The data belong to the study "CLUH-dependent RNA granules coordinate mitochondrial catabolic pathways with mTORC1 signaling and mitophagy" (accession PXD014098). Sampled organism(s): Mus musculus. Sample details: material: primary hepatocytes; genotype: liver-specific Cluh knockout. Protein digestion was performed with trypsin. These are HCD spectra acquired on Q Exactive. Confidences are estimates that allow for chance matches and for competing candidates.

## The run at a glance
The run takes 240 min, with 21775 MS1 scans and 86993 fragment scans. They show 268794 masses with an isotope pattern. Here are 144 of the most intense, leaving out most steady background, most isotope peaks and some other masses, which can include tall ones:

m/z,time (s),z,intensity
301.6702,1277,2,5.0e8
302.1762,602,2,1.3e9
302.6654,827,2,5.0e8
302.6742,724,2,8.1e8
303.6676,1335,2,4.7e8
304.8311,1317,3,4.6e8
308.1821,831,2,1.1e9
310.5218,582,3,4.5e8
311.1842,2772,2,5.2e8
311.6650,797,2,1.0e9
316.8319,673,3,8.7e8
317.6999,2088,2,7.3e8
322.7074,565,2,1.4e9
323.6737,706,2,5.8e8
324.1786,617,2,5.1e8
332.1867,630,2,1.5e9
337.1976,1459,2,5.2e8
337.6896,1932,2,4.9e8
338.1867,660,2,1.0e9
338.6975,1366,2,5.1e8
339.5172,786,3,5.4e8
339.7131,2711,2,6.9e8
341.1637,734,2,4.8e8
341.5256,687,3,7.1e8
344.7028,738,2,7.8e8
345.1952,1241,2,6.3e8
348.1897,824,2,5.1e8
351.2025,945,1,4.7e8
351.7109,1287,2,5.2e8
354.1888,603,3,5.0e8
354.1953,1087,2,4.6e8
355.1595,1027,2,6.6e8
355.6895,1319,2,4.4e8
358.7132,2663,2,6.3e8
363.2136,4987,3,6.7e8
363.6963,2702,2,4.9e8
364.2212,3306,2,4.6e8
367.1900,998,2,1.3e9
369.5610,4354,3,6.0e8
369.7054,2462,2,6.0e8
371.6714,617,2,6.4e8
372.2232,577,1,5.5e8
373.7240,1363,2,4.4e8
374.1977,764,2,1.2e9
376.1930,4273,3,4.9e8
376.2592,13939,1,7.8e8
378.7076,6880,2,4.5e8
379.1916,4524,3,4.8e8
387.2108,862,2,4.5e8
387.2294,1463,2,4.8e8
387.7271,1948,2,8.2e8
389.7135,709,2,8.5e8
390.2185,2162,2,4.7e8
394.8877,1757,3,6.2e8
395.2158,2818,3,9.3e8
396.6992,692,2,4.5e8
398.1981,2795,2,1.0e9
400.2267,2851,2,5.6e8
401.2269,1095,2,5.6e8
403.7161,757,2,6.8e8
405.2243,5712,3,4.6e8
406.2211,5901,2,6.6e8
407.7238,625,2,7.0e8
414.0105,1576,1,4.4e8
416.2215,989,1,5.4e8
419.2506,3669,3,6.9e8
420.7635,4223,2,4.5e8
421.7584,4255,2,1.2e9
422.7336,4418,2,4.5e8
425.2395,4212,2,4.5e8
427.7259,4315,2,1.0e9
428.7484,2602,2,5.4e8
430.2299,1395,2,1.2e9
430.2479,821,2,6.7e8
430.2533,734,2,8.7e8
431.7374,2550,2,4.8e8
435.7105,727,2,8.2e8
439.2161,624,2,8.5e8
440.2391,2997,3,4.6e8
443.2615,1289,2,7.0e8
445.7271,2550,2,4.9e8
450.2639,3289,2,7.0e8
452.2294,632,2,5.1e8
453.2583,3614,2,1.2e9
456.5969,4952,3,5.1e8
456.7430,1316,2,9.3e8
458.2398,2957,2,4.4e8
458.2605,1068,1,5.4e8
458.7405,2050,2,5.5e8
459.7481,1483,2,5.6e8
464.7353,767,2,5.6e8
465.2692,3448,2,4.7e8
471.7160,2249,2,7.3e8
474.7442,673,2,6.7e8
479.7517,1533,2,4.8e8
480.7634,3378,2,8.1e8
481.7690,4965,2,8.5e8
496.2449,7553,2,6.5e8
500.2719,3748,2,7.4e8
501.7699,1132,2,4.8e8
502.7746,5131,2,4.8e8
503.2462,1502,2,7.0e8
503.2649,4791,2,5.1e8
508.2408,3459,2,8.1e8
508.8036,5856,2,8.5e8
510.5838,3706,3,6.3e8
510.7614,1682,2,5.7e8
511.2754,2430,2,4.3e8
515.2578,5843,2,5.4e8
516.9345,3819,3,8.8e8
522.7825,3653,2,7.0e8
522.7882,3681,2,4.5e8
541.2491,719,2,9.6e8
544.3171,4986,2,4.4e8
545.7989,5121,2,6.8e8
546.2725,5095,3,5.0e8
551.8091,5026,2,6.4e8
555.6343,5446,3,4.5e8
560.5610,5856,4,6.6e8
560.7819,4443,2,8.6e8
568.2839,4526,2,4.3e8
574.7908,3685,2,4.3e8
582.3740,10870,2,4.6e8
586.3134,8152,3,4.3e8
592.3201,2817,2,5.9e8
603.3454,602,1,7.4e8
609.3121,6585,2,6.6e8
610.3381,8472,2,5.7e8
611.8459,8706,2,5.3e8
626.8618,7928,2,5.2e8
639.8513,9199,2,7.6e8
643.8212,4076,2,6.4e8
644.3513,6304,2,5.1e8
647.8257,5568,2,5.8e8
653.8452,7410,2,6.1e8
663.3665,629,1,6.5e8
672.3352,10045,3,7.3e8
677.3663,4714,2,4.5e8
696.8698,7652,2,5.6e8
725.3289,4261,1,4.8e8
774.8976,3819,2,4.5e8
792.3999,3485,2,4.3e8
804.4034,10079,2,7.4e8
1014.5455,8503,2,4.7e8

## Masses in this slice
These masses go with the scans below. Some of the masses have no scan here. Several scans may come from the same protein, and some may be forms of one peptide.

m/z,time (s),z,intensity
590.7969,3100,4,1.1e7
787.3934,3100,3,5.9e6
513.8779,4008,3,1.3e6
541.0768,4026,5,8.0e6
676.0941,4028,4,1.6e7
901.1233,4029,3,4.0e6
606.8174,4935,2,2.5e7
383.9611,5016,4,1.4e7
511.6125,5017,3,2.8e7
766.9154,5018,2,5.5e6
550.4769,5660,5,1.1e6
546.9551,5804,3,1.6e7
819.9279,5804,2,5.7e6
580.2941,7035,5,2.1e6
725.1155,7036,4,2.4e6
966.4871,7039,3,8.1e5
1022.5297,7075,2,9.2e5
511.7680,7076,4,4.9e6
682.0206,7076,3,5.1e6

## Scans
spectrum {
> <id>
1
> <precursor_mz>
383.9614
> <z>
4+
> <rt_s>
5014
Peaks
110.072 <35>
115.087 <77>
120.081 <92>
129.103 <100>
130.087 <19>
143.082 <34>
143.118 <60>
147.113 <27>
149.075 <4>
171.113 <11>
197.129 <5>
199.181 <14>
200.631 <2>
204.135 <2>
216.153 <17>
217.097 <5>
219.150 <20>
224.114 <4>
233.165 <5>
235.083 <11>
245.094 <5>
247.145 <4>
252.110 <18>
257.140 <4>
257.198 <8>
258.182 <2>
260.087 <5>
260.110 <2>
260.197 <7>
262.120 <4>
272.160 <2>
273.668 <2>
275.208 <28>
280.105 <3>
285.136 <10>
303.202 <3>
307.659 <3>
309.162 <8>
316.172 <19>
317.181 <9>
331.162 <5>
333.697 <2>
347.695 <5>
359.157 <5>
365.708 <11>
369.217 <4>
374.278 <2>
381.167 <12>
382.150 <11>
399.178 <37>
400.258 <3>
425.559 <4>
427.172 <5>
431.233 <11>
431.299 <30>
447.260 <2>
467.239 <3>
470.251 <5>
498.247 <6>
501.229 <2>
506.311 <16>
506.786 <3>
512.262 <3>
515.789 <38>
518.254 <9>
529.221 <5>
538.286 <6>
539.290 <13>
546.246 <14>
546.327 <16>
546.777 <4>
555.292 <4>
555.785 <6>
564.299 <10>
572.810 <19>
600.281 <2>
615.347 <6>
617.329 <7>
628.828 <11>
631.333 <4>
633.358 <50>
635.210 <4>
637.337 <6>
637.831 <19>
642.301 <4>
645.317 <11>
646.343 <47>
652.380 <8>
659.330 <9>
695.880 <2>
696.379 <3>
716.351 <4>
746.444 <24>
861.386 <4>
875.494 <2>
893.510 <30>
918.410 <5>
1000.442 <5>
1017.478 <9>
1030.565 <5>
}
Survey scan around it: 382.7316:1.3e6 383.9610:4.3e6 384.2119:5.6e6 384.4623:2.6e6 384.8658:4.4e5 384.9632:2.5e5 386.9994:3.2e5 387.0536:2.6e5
Annotation:
y1-H2O: 129.103
immonium F: 120.081
a2: 115.087
internal-AV-CO: 143.118
y6: 633.358
y11++: 646.343
y9++: 515.789
internal-FNH: 399.178
immonium H: 110.072
b2: 143.082
y8: 893.510
y4: 431.299
y2: 275.208
y1: 147.113
y7: 746.444
internal-VF-CO: 219.150
y1-NH3: 130.087
y11-NH3++: 637.831
y10++: 572.810
internal-NH: 252.110
y4++: 216.153
y5: 546.327
internal-FNHF: 546.246
internal-AV: 171.113
y11+++: 431.233
y10-NH3++: 564.299
internal-HF: 285.136
y6++: 317.181
y2-H2O: 257.198
internal-VFNH: 498.247
y6-H2O: 615.347
y11-H2O++: 637.337
internal-SDGV: 359.157
y9: 1030.565
internal-SDG: 260.087
internal-HF-CO: 257.140
internal-VF: 247.145
internal-FN: 262.120
internal-NH-CO: 224.114
internal-NHFI: 512.262
y9-H2O++: 506.786
y12++: 695.880
y2-NH3: 258.182
y5++: 273.668
y3: 374.278
y8++: 447.260
y8-H2O: 875.494
Top hit: AAVFNHFISDGVKK (99%)
Protein: Complement C3 (C3, P01027)

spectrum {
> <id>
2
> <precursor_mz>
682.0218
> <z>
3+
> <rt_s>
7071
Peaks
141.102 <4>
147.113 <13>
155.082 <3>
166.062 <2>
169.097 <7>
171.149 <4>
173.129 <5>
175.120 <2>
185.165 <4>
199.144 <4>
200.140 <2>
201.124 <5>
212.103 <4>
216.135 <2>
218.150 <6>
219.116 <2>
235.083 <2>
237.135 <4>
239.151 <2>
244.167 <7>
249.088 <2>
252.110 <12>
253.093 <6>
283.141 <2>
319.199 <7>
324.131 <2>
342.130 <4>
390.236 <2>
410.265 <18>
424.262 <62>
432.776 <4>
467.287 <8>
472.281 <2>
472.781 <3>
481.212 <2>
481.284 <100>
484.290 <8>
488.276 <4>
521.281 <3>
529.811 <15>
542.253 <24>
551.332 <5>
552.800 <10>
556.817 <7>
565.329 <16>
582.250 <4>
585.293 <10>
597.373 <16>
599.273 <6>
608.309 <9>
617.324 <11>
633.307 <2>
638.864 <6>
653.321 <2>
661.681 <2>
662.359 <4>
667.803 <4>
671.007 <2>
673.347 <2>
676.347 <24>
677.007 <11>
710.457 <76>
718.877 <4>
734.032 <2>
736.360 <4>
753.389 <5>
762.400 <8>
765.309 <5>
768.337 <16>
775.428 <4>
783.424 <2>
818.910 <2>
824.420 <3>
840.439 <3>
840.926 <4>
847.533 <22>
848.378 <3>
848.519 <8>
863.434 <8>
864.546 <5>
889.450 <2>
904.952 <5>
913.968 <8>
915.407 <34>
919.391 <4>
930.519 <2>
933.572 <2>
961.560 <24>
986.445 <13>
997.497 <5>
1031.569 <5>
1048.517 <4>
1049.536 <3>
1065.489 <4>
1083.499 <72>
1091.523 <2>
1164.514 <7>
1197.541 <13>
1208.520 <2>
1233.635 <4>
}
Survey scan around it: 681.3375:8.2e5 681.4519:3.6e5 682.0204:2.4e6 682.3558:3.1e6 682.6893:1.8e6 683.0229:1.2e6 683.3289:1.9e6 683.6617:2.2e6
Annotation:
b8++: 481.284
b6: 710.457
y10: 1083.499
b7++: 424.262
y8: 915.407
precursor-NH3+++: 676.347
y10++: 542.253
b8: 961.560
b10++: 565.329
y7: 768.337
b5: 597.373
b9++: 529.811
y9: 986.445
y1: 147.113
y11: 1197.541
internal-HN: 252.110
y6: 608.309
b15++: 863.434
b13++: 762.400
b4: 484.290
b10-NH3++: 556.817
internal-PA: 169.097
y3: 319.199
y11++: 599.273
y2: 218.150
b11++: 638.864
b16-H2O++: 904.952
y2-NH3: 201.124
b13-H2O++: 753.389
b12++: 718.877
internal-PA-CO: 141.102
internal-NP: 212.103
y12++: 667.803
y10-H2O: 1065.489
y5: 521.281
internal-NPA: 283.141
b14-H2O++: 818.910
y2-H2O: 200.140
b8-H2O++: 472.281
y4: 390.236
b2-NH3: 239.151
Top hit: VRVELLHNPAFC(+57.02)SMATAK (99%)
Protein: Complement C3 (C3, P01027)

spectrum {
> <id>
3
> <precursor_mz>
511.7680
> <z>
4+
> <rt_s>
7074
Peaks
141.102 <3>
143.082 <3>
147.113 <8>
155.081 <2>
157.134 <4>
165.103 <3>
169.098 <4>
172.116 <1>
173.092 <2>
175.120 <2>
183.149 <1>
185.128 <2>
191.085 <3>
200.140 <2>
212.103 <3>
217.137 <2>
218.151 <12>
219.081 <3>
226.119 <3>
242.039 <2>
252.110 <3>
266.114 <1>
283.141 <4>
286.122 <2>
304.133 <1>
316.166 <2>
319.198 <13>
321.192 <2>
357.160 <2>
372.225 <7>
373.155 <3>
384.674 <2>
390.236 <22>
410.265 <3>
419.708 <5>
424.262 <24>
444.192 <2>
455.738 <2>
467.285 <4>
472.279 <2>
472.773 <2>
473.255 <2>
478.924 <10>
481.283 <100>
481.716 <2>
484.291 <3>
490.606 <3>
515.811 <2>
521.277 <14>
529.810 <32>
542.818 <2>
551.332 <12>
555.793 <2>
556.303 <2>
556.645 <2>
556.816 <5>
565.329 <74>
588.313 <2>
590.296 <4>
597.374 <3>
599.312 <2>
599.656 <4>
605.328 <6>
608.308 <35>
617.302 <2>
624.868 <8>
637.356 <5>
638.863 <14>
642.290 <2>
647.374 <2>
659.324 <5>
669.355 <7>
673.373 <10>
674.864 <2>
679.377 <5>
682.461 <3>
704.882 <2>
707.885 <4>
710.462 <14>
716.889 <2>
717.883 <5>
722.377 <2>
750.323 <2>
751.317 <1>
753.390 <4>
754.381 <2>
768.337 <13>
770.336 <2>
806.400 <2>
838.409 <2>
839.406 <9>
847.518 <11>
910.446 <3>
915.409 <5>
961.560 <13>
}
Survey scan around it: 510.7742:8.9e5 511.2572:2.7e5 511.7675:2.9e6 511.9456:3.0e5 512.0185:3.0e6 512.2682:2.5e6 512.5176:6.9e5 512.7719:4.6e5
The same neutral mass as scan 2, in a different charge state and at about the same time. The peaks in common include that scan's y1, y2, y3, y4, y5, y6, y7 and y8.
Annotation:
b8++: 481.283
b10++: 565.329
y6: 608.308
b9++: 529.810
b7++: 424.262
y4: 390.236
b11++: 638.863
y5: 521.277
b6: 710.462
b8: 961.560
y7: 768.337
y3: 319.198
y2: 218.151
b7: 847.518
y1: 147.113
y4-H2O: 372.225
b10-NH3++: 556.816
y8: 915.409
b13-H2O++: 753.390
y6-H2O: 590.296
internal-PA: 169.098
internal-NPA: 283.141
internal-NP: 212.103
b4: 484.291
b5: 597.374
internal-SM: 219.081
internal-HN: 252.110
internal-SM-CO: 191.085
a6: 682.461
internal-PA-CO: 141.102
internal-AT: 173.092
b8-H2O++: 472.279
b8+++: 321.192
y7++: 384.674
internal-PAF: 316.166
b8-NH3++: 472.773
y2-H2O: 200.140
internal-AT-H2O: 155.081
internal-MAT-H2O: 286.122
y7-H2O: 750.323
y7-NH3: 751.317
internal-MAT: 304.133
Top hit: VRVELLHNPAFC(+57.02)SMATAK (99%)
Protein: Complement C3 (C3, P01027)

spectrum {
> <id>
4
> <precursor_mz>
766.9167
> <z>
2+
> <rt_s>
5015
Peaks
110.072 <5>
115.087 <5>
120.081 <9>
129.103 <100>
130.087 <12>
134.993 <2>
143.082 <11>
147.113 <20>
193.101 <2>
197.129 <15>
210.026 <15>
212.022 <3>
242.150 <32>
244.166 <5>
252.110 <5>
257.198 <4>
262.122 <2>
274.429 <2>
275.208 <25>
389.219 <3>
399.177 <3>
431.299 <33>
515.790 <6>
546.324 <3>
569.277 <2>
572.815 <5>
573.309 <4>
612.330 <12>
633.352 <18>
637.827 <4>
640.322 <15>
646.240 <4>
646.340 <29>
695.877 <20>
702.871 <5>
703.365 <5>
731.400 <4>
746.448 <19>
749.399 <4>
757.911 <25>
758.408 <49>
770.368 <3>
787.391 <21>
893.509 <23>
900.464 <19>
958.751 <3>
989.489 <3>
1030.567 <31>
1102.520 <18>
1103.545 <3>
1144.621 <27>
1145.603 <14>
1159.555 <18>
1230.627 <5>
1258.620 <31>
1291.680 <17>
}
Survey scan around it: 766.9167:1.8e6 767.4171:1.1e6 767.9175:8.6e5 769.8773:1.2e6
Same neutral mass as scan 1, in a different charge state and at about the same time. Shared peaks include that scan's y6, y7, y8, y9, y9++, y10++, y11++ and y12++.
Annotation:
y1-H2O: 129.103
precursor-NH3++: 758.408
y4: 431.299
b3: 242.150
b12: 1258.620
y9: 1030.567
y11++: 646.340
y10: 1144.621
precursor-H2O++: 757.911
y2: 275.208
y8: 893.509
b7: 787.391
y12++: 695.877
y1: 147.113
y7: 746.448
b8: 900.464
y6: 633.352
b10: 1102.520
b11: 1159.555
y11: 1291.680
b6: 640.322
a6: 612.330
y1-NH3: 130.087
b2: 143.082
immonium F: 120.081
y9++: 515.790
immonium H: 110.072
internal-NH: 252.110
y10++: 572.815
a2: 115.087
a12: 1230.627
y2-H2O: 257.198
y11-NH3++: 637.827
y13++: 731.400
b4: 389.219
internal-FNH: 399.177
y5: 546.324
b7-NH3: 770.368
Top hit: AAVFNHFISDGVKK (99%)
Protein: Complement C3 (C3, P01027)

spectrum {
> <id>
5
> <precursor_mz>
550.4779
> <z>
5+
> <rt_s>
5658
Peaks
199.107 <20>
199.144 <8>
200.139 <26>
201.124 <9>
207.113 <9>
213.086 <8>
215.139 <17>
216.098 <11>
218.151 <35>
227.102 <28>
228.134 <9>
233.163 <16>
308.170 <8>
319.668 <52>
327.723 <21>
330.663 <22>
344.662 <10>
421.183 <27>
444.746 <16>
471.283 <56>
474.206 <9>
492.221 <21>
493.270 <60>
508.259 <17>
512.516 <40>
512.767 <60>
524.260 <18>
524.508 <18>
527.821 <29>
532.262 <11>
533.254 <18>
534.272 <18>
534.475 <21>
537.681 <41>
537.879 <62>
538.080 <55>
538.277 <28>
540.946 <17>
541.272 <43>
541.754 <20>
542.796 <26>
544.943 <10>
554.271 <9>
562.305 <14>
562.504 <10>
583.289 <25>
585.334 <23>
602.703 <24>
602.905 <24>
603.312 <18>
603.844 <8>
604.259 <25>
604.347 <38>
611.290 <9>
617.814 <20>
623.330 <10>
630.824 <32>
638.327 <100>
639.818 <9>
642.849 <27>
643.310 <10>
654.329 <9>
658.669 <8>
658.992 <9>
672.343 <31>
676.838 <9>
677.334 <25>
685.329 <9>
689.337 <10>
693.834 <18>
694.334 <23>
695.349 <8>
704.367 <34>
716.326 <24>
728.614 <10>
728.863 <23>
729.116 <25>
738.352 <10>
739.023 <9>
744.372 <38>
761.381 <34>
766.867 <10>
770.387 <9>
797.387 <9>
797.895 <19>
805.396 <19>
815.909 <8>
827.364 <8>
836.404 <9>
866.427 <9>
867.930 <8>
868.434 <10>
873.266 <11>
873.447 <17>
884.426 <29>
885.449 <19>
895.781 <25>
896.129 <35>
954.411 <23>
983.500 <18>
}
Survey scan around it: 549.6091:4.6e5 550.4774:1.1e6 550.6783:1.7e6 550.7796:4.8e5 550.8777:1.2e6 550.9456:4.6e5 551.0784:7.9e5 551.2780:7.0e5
Annotation:
y6: 638.327
precursor-CH4SO^5 iso1: 537.879
precursor-CH4SO^5 iso2: 538.080
y6++: 319.668
y5: 541.272
precursor-CH4SO^5: 537.681
y20+++: 744.372
y2: 218.151
y12++: 704.367
y13++: 761.381
y11++: 630.824
b6: 672.343
precursor-CH4SO^5 iso3: 538.277
internal-PGHE: 421.183
y2-H2O: 200.139
internal-PGHEA: 492.221
y14+++: 540.946
y10++: 562.305
y15++ iso1: 868.434
b6-H2O: 654.329
y8-H2O: 836.404
y2-NH3: 201.124
y12-H2O++: 695.349
b2-CH4SO: 213.086
y15++: 867.930
Top hit: M(+15.99)ELKPGDNLNVNFHLRTDPGHEAK (90%)
Protein: Complement C3 (C3, P01027)

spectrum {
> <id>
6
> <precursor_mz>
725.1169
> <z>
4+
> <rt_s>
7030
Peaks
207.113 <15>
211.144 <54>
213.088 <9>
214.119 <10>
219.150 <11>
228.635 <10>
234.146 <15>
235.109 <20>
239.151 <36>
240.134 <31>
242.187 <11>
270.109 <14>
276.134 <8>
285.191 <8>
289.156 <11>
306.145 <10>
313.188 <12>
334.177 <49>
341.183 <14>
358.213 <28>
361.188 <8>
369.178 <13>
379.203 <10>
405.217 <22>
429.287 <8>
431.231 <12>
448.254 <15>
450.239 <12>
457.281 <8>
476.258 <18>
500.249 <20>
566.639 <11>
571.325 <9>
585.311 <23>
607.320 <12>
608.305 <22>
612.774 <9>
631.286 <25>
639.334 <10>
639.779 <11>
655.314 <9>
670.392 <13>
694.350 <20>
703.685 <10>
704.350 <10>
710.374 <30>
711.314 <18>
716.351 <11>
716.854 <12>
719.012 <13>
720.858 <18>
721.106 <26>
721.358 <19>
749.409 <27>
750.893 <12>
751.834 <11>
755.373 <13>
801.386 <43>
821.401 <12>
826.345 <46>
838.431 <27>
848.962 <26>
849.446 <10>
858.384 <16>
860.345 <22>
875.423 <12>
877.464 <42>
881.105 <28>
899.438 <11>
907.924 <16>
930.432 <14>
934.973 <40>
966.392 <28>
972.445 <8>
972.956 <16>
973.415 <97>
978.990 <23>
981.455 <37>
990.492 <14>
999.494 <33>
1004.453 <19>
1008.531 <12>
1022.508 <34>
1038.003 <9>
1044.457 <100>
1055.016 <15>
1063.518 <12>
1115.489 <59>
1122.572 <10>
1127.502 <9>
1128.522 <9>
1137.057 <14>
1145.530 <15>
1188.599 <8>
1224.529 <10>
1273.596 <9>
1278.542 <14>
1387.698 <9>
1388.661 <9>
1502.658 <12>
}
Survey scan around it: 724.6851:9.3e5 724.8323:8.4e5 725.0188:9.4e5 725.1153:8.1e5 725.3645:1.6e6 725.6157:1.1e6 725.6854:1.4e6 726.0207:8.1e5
Annotation:
y16++: 877.464
y17++: 934.973
b2-H2O: 239.151
y18++: 999.494
b2-NH3: 240.134
y24+++: 881.105
y7: 749.409
precursor-NH3++++ iso1: 721.106
y15++: 848.962
y16+++: 585.311
b6-NH3: 608.305
y12++: 694.350
precursor-NH3++++ iso2: 721.358
precursor-NH3++++: 720.858
y19-NH3++: 1055.016
y20++: 1137.057
y18-H2O++: 990.492
internal-KPD: 341.183
internal-PDG: 270.109
internal-PDGV: 369.178
b7-NH3: 755.373
y19++: 1063.518
y13++: 750.893
b6-H2O: 607.320
y10: 1122.572
y12: 1387.698
b10-NH3: 1127.502
Top hit: QKPDGVFQEDGPVIHQEMIGGFRNAK (90%)
Protein: Complement C3 (C3, P01027)

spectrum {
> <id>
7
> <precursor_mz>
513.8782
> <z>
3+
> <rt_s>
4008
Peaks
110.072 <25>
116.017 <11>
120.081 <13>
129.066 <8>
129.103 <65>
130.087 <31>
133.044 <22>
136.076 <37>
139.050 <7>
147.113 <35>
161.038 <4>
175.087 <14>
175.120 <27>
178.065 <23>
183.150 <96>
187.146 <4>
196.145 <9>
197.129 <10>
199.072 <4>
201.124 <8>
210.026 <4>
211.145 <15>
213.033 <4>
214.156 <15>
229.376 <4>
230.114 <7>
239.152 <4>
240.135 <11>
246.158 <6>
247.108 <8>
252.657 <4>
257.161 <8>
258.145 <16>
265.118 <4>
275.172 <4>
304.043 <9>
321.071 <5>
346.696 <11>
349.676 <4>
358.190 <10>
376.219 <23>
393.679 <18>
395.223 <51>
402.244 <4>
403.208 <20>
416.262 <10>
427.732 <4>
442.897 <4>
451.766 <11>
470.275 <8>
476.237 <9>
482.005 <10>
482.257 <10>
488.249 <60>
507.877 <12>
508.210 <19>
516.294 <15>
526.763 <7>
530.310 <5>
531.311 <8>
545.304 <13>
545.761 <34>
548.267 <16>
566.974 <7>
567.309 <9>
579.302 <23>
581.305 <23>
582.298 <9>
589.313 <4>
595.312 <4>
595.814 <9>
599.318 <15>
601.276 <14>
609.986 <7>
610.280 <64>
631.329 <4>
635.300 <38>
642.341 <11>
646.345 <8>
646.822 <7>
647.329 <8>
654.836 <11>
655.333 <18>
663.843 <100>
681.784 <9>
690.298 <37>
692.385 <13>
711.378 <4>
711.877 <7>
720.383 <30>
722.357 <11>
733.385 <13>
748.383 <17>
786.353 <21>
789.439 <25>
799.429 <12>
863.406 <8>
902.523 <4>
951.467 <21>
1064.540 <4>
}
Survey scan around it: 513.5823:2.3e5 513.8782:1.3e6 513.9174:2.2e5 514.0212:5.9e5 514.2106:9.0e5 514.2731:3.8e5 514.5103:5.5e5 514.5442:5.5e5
Annotation:
y10++: 610.280
y8++: 488.249
y11++: 690.298
y9++: 545.761
y1: 175.120
a1: 133.044
y3: 403.208
precursor-NH3+++: 508.210
y4: 516.294
y10-H2O++: 601.276
precursor-H2O+++: 507.877
y11-NH3++: 681.784
b2: 321.071
y5: 631.329
Top hit: C(+57.02)C(+57.02)EDGMRDIPMR (99%)
Protein: Complement C3 (C3, P01027)

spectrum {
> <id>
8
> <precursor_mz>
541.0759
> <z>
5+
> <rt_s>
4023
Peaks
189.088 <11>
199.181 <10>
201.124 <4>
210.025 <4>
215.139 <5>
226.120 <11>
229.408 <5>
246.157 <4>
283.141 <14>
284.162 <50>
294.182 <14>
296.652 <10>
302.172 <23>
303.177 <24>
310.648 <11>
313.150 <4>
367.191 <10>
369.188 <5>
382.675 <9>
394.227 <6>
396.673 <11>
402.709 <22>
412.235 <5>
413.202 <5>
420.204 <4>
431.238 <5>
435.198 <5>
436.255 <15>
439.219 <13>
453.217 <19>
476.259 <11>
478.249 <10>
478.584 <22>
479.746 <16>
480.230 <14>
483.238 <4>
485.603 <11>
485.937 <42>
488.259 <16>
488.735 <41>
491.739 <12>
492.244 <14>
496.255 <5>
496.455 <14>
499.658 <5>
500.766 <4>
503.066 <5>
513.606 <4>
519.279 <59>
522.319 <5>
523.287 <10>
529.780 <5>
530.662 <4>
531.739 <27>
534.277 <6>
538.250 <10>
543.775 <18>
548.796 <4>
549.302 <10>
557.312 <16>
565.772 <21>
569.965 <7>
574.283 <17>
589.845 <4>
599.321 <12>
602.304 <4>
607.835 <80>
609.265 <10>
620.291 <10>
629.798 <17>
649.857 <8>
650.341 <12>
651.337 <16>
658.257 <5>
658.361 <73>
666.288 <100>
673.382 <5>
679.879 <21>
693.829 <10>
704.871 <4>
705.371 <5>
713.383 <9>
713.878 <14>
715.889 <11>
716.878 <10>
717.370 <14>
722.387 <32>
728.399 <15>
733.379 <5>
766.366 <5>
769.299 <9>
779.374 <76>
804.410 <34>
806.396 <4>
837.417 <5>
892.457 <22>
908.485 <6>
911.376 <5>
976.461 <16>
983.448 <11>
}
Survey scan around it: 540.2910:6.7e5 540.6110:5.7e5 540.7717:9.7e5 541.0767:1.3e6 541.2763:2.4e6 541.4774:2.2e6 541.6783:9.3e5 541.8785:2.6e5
Annotation:
y11++: 607.835
y12++: 658.361
b9++: 488.735
y13++: 722.387
y3: 303.177
b11++: 565.772
b8++: 453.217
b12++: 629.798
y10++: 557.312
b9: 976.461
y13-NH3++: 713.878
internal-PGQ: 283.141
y11-NH3++: 599.321
b7++: 396.673
internal-APG: 226.120
b13++: 693.829
internal-PRDNH: 620.291
y13-H2O++: 713.383
internal-DPR: 369.188
y4: 431.238
internal-PRDNHL: 733.379
y9++: 500.766
y6: 602.304
y2: 246.157
y10-NH3++: 548.796
b12+++: 420.204
Top hit: GDPRDNHLAPGQQTTLRIEGNQGAR (98%)
Protein: Complement C3 (C3, P01027)

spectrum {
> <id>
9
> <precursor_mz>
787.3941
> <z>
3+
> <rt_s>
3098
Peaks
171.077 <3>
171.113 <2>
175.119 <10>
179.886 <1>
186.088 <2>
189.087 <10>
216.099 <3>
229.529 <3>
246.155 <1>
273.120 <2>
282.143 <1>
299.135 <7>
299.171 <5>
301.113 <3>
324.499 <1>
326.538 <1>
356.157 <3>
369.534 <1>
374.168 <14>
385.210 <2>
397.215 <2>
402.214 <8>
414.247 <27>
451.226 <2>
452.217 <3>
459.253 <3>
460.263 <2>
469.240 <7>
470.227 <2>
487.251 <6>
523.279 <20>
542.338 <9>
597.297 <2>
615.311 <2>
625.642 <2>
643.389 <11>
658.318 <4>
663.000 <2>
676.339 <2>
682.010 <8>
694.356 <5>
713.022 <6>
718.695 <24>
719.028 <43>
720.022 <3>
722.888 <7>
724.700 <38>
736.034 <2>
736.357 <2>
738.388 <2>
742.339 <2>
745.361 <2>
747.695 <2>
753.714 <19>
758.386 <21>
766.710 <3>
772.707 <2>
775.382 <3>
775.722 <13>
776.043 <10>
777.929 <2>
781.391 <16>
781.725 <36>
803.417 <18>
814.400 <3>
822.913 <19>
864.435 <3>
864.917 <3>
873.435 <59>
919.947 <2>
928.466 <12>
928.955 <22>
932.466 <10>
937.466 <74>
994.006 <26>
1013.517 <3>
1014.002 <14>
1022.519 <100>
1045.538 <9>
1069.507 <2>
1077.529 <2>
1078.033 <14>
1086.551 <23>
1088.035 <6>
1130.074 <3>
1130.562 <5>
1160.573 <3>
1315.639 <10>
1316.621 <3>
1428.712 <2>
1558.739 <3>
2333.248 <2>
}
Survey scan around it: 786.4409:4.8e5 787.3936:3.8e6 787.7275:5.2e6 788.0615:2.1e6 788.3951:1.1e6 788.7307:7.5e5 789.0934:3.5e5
Annotation:
y18++: 1022.519
y16++: 937.466
y15++: 873.435
y19+++: 724.700
precursor-NH3+++: 781.725
y4: 414.247
y17++: 994.006
y19++: 1086.551
y16-NH3++: 928.955
y13++: 758.386
y9++: 523.279
y14++: 822.913
y20+++: 753.714
y7: 803.417
precursor-H2O+++: 781.391
y18-NH3++: 1014.002
b4: 374.168
y19-NH3++: 1078.033
y16-H2O++: 928.466
y6: 643.389
y8: 932.466
b12: 1315.639
b2: 189.087
y1: 175.119
y9: 1045.538
y5: 542.338
y18+++: 682.010
y7++: 402.214
b3-H2O: 299.135
b5-H2O: 469.240
b5: 487.251
internal-QGL: 299.171
y12++: 694.356
b12++: 658.318
b4-H2O: 356.157
y10: 1160.573
y14-NH3++: 814.400
internal-SQ: 216.099
y15-H2O++: 864.435
b2-H2O: 171.077
y20++: 1130.074
y15-NH3++: 864.917
y18-H2O++: 1013.517
b13: 1428.712
y19-H2O++: 1077.529
internal-SQG: 273.120
internal-QG: 186.088
internal-GL: 171.113
b6: 615.311
b6-H2O: 597.297
b5-NH3: 470.227
y4-NH3: 397.215
y2: 246.155
Top hit: TSQGLQTEQRADLEC(+57.02)TKPAAR (99%)
Protein: Complement C3 (C3, P01027)

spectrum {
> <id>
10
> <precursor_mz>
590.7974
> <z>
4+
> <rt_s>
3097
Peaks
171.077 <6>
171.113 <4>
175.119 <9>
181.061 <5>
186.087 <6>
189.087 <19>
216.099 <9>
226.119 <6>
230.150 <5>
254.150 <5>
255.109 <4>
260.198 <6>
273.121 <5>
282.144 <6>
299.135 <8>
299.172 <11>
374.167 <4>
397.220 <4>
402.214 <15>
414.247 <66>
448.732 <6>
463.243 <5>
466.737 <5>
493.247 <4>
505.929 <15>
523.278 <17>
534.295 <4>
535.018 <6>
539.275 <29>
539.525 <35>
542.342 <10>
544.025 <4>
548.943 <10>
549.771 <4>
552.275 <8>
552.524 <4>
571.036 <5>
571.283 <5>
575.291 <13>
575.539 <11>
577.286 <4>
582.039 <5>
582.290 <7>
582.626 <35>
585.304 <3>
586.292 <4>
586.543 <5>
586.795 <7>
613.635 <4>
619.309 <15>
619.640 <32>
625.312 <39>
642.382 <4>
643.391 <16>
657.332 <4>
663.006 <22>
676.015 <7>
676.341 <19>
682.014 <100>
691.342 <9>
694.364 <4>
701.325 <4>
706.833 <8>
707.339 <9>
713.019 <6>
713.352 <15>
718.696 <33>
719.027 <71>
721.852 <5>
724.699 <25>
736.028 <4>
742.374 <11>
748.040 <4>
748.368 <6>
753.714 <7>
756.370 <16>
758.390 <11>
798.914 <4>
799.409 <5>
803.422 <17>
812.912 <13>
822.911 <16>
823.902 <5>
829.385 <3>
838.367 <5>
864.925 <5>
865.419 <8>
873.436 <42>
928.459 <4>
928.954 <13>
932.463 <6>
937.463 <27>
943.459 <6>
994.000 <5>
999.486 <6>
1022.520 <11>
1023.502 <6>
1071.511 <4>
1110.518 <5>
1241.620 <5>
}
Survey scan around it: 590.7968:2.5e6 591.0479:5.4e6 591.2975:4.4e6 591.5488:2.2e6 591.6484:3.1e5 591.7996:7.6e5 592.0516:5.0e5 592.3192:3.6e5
Same neutral mass as scan 9, at another charge and at about the same time. Recurring here: scan 9's y14++, y15++, y16++, y17++, y18++, y18+++, y19+++ and y20+++.
Annotation:
y18+++: 682.014
y4: 414.247
y15++: 873.436
y16+++: 625.312
y15+++: 582.626
y16++: 937.463
y19+++: 724.699
y17+++: 663.006
b2: 189.087
y9++: 523.278
y7: 803.422
y14++: 822.911
y6: 643.391
y13+++: 505.929
y7++: 402.214
y16-NH3++: 928.954
internal-QGL: 299.172
y18++: 1022.520
y13++: 758.390
y5: 542.342
y14+++: 548.943
internal-SQ: 216.099
y1: 175.119
b3-H2O: 299.135
y20+++: 753.714
precursor-NH3++++ iso1: 586.795
y8: 932.463
b2-H2O: 171.077
internal-QG: 186.087
internal-TK: 230.150
internal-SQG: 273.121
y8++: 466.737
y12+++: 463.243
y17++: 994.000
precursor-NH3++++: 586.543
y15-NH3++: 864.925
internal-SQG-H2O: 255.109
internal-GL: 171.113
b4: 374.167
precursor-H2O++++: 586.292
y12++: 694.364
y16-H2O++: 928.459
y4-NH3: 397.220
Top hit: TSQGLQTEQRADLEC(+57.02)TKPAAR (99%)
Protein: Complement C3 (C3, P01027)

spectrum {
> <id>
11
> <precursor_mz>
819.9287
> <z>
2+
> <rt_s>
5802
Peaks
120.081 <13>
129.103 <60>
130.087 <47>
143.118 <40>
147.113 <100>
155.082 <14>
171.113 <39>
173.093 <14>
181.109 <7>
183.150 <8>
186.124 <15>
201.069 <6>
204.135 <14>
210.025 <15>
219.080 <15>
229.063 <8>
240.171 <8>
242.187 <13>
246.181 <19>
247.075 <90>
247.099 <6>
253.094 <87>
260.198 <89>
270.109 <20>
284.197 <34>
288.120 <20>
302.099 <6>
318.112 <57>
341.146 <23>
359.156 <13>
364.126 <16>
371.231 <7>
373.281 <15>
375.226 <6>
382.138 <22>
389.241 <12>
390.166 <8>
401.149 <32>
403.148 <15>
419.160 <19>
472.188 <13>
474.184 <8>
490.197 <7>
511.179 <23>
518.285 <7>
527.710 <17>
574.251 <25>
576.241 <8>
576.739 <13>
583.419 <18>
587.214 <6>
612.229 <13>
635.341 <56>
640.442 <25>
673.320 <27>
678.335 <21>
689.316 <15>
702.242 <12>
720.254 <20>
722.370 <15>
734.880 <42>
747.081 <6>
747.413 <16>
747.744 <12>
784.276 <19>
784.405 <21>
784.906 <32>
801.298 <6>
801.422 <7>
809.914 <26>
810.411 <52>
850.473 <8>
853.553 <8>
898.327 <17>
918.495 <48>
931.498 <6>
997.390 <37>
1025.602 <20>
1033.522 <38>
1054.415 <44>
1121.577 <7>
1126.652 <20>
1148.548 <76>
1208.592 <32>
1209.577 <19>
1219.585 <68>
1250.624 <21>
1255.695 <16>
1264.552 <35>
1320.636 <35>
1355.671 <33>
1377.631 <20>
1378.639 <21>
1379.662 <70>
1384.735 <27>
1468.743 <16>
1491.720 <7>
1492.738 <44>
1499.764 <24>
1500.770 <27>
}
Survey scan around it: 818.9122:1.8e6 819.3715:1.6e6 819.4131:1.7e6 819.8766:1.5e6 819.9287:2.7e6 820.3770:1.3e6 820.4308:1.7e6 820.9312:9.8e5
Annotation:
y1: 147.113
y2: 260.198
b11: 1379.662
y1-H2O: 129.103
y1-NH3: 130.087
b12: 1492.738
y11++: 734.880
a2: 143.118
b2: 171.113
b3: 284.197
y10: 1355.671
y9: 1208.592
y12++ iso1: 784.906
y12++: 784.405
b10: 1250.624
y10++: 678.335
y11: 1468.743
y2-H2O: 242.187
immonium F: 120.081
y3: 389.241
b9: 1121.577
y4: 518.285
y3-H2O: 371.231
y7: 931.498
Top hit: AVLFNYREQEELK (99%)
Protein: Complement C3 (C3, P01027)

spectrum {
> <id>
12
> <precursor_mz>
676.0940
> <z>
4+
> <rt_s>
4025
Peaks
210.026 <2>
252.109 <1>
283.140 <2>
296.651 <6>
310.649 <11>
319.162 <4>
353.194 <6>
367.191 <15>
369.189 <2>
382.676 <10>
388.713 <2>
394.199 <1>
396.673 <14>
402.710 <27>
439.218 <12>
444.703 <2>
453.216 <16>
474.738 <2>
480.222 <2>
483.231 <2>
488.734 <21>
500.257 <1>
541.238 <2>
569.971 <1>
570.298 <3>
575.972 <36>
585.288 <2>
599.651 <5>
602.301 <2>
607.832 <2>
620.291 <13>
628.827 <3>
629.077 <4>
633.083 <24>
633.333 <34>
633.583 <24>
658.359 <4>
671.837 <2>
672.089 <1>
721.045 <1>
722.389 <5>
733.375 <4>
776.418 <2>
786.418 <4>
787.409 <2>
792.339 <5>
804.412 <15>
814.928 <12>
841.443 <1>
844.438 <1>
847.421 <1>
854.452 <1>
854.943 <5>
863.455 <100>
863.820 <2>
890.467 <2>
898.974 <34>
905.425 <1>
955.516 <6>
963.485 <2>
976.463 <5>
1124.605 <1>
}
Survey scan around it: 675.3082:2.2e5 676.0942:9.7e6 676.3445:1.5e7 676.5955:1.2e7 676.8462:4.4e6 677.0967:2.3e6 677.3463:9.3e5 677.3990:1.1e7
Same neutral mass as scan 8, at another charge and at about the same time. The peaks in common include scan 8's b7++, b8++, b9, b9++, y6, y11++, y12++ and y13++.
Annotation:
y16++: 863.455
y16+++: 575.972
y17++: 898.974
y23++++ iso1: 633.333
y23++++ iso2: 633.583
y23++++: 633.083
b9++: 488.734
b8++: 453.216
b7++: 396.673
internal-PRDNH: 620.291
y15++: 814.928
y18++: 955.516
b9: 976.463
y17+++: 599.651
y13++: 722.389
y16-NH3++: 854.943
b7: 792.339
y14++: 786.418
y12++: 658.359
internal-PRDNHL: 733.375
internal-DPR: 369.189
y6: 602.301
y17-NH3++: 890.467
b9-NH3++: 480.222
b5: 541.238
internal-PRDN: 483.231
y11++: 607.832
precursor-NH3++++: 671.837
b8-NH3++: 444.703
internal-PGQ: 283.140
y20+++: 721.045
b8: 905.425
y16-H2O++: 854.452
precursor-NH3++++ iso1: 672.089
internal-NH: 252.109
Top hit: GDPRDNHLAPGQQTTLRIEGNQGAR (90%)
Protein: Complement C3 (C3, P01027)

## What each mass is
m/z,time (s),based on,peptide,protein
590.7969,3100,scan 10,TSQGLQTEQRADLEC(+57.02)TKPAAR,C3
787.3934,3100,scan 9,TSQGLQTEQRADLEC(+57.02)TKPAAR,C3
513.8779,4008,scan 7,C(+57.02)C(+57.02)EDGMRDIPMR,C3
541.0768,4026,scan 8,GDPRDNHLAPGQQTTLRIEGNQGAR,C3
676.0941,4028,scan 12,GDPRDNHLAPGQQTTLRIEGNQGAR,C3
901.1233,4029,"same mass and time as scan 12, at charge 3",GDPRDNHLAPGQQTTLRIEGNQGAR,C3
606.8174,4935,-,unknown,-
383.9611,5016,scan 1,AAVFNHFISDGVKK,C3
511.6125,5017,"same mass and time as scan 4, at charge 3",AAVFNHFISDGVKK,C3
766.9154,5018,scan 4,AAVFNHFISDGVKK,C3
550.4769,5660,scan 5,M(+15.99)ELKPGDNLNVNFHLRTDPGHEAK,C3
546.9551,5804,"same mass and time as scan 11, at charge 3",AVLFNYREQEELK,C3
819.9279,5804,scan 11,AVLFNYREQEELK,C3
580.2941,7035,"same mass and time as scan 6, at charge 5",QKPDGVFQEDGPVIHQEMIGGFRNAK,C3
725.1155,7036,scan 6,QKPDGVFQEDGPVIHQEMIGGFRNAK,C3
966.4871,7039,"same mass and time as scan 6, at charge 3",QKPDGVFQEDGPVIHQEMIGGFRNAK,C3
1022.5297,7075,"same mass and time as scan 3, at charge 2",VRVELLHNPAFC(+57.02)SMATAK,C3
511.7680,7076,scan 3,VRVELLHNPAFC(+57.02)SMATAK,C3
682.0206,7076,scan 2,VRVELLHNPAFC(+57.02)SMATAK,C3

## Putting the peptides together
- Scans 1, 2, 3, 4, 5, 6, 7, 8, 9, 10, 11 and 12: 8 peptides of Complement C3 (C3, P01027). These scans cover residues 463-486, 567-591, 647-667, 693-704, 849-879, 914-927 and 1112-1137 of its 1663 residues.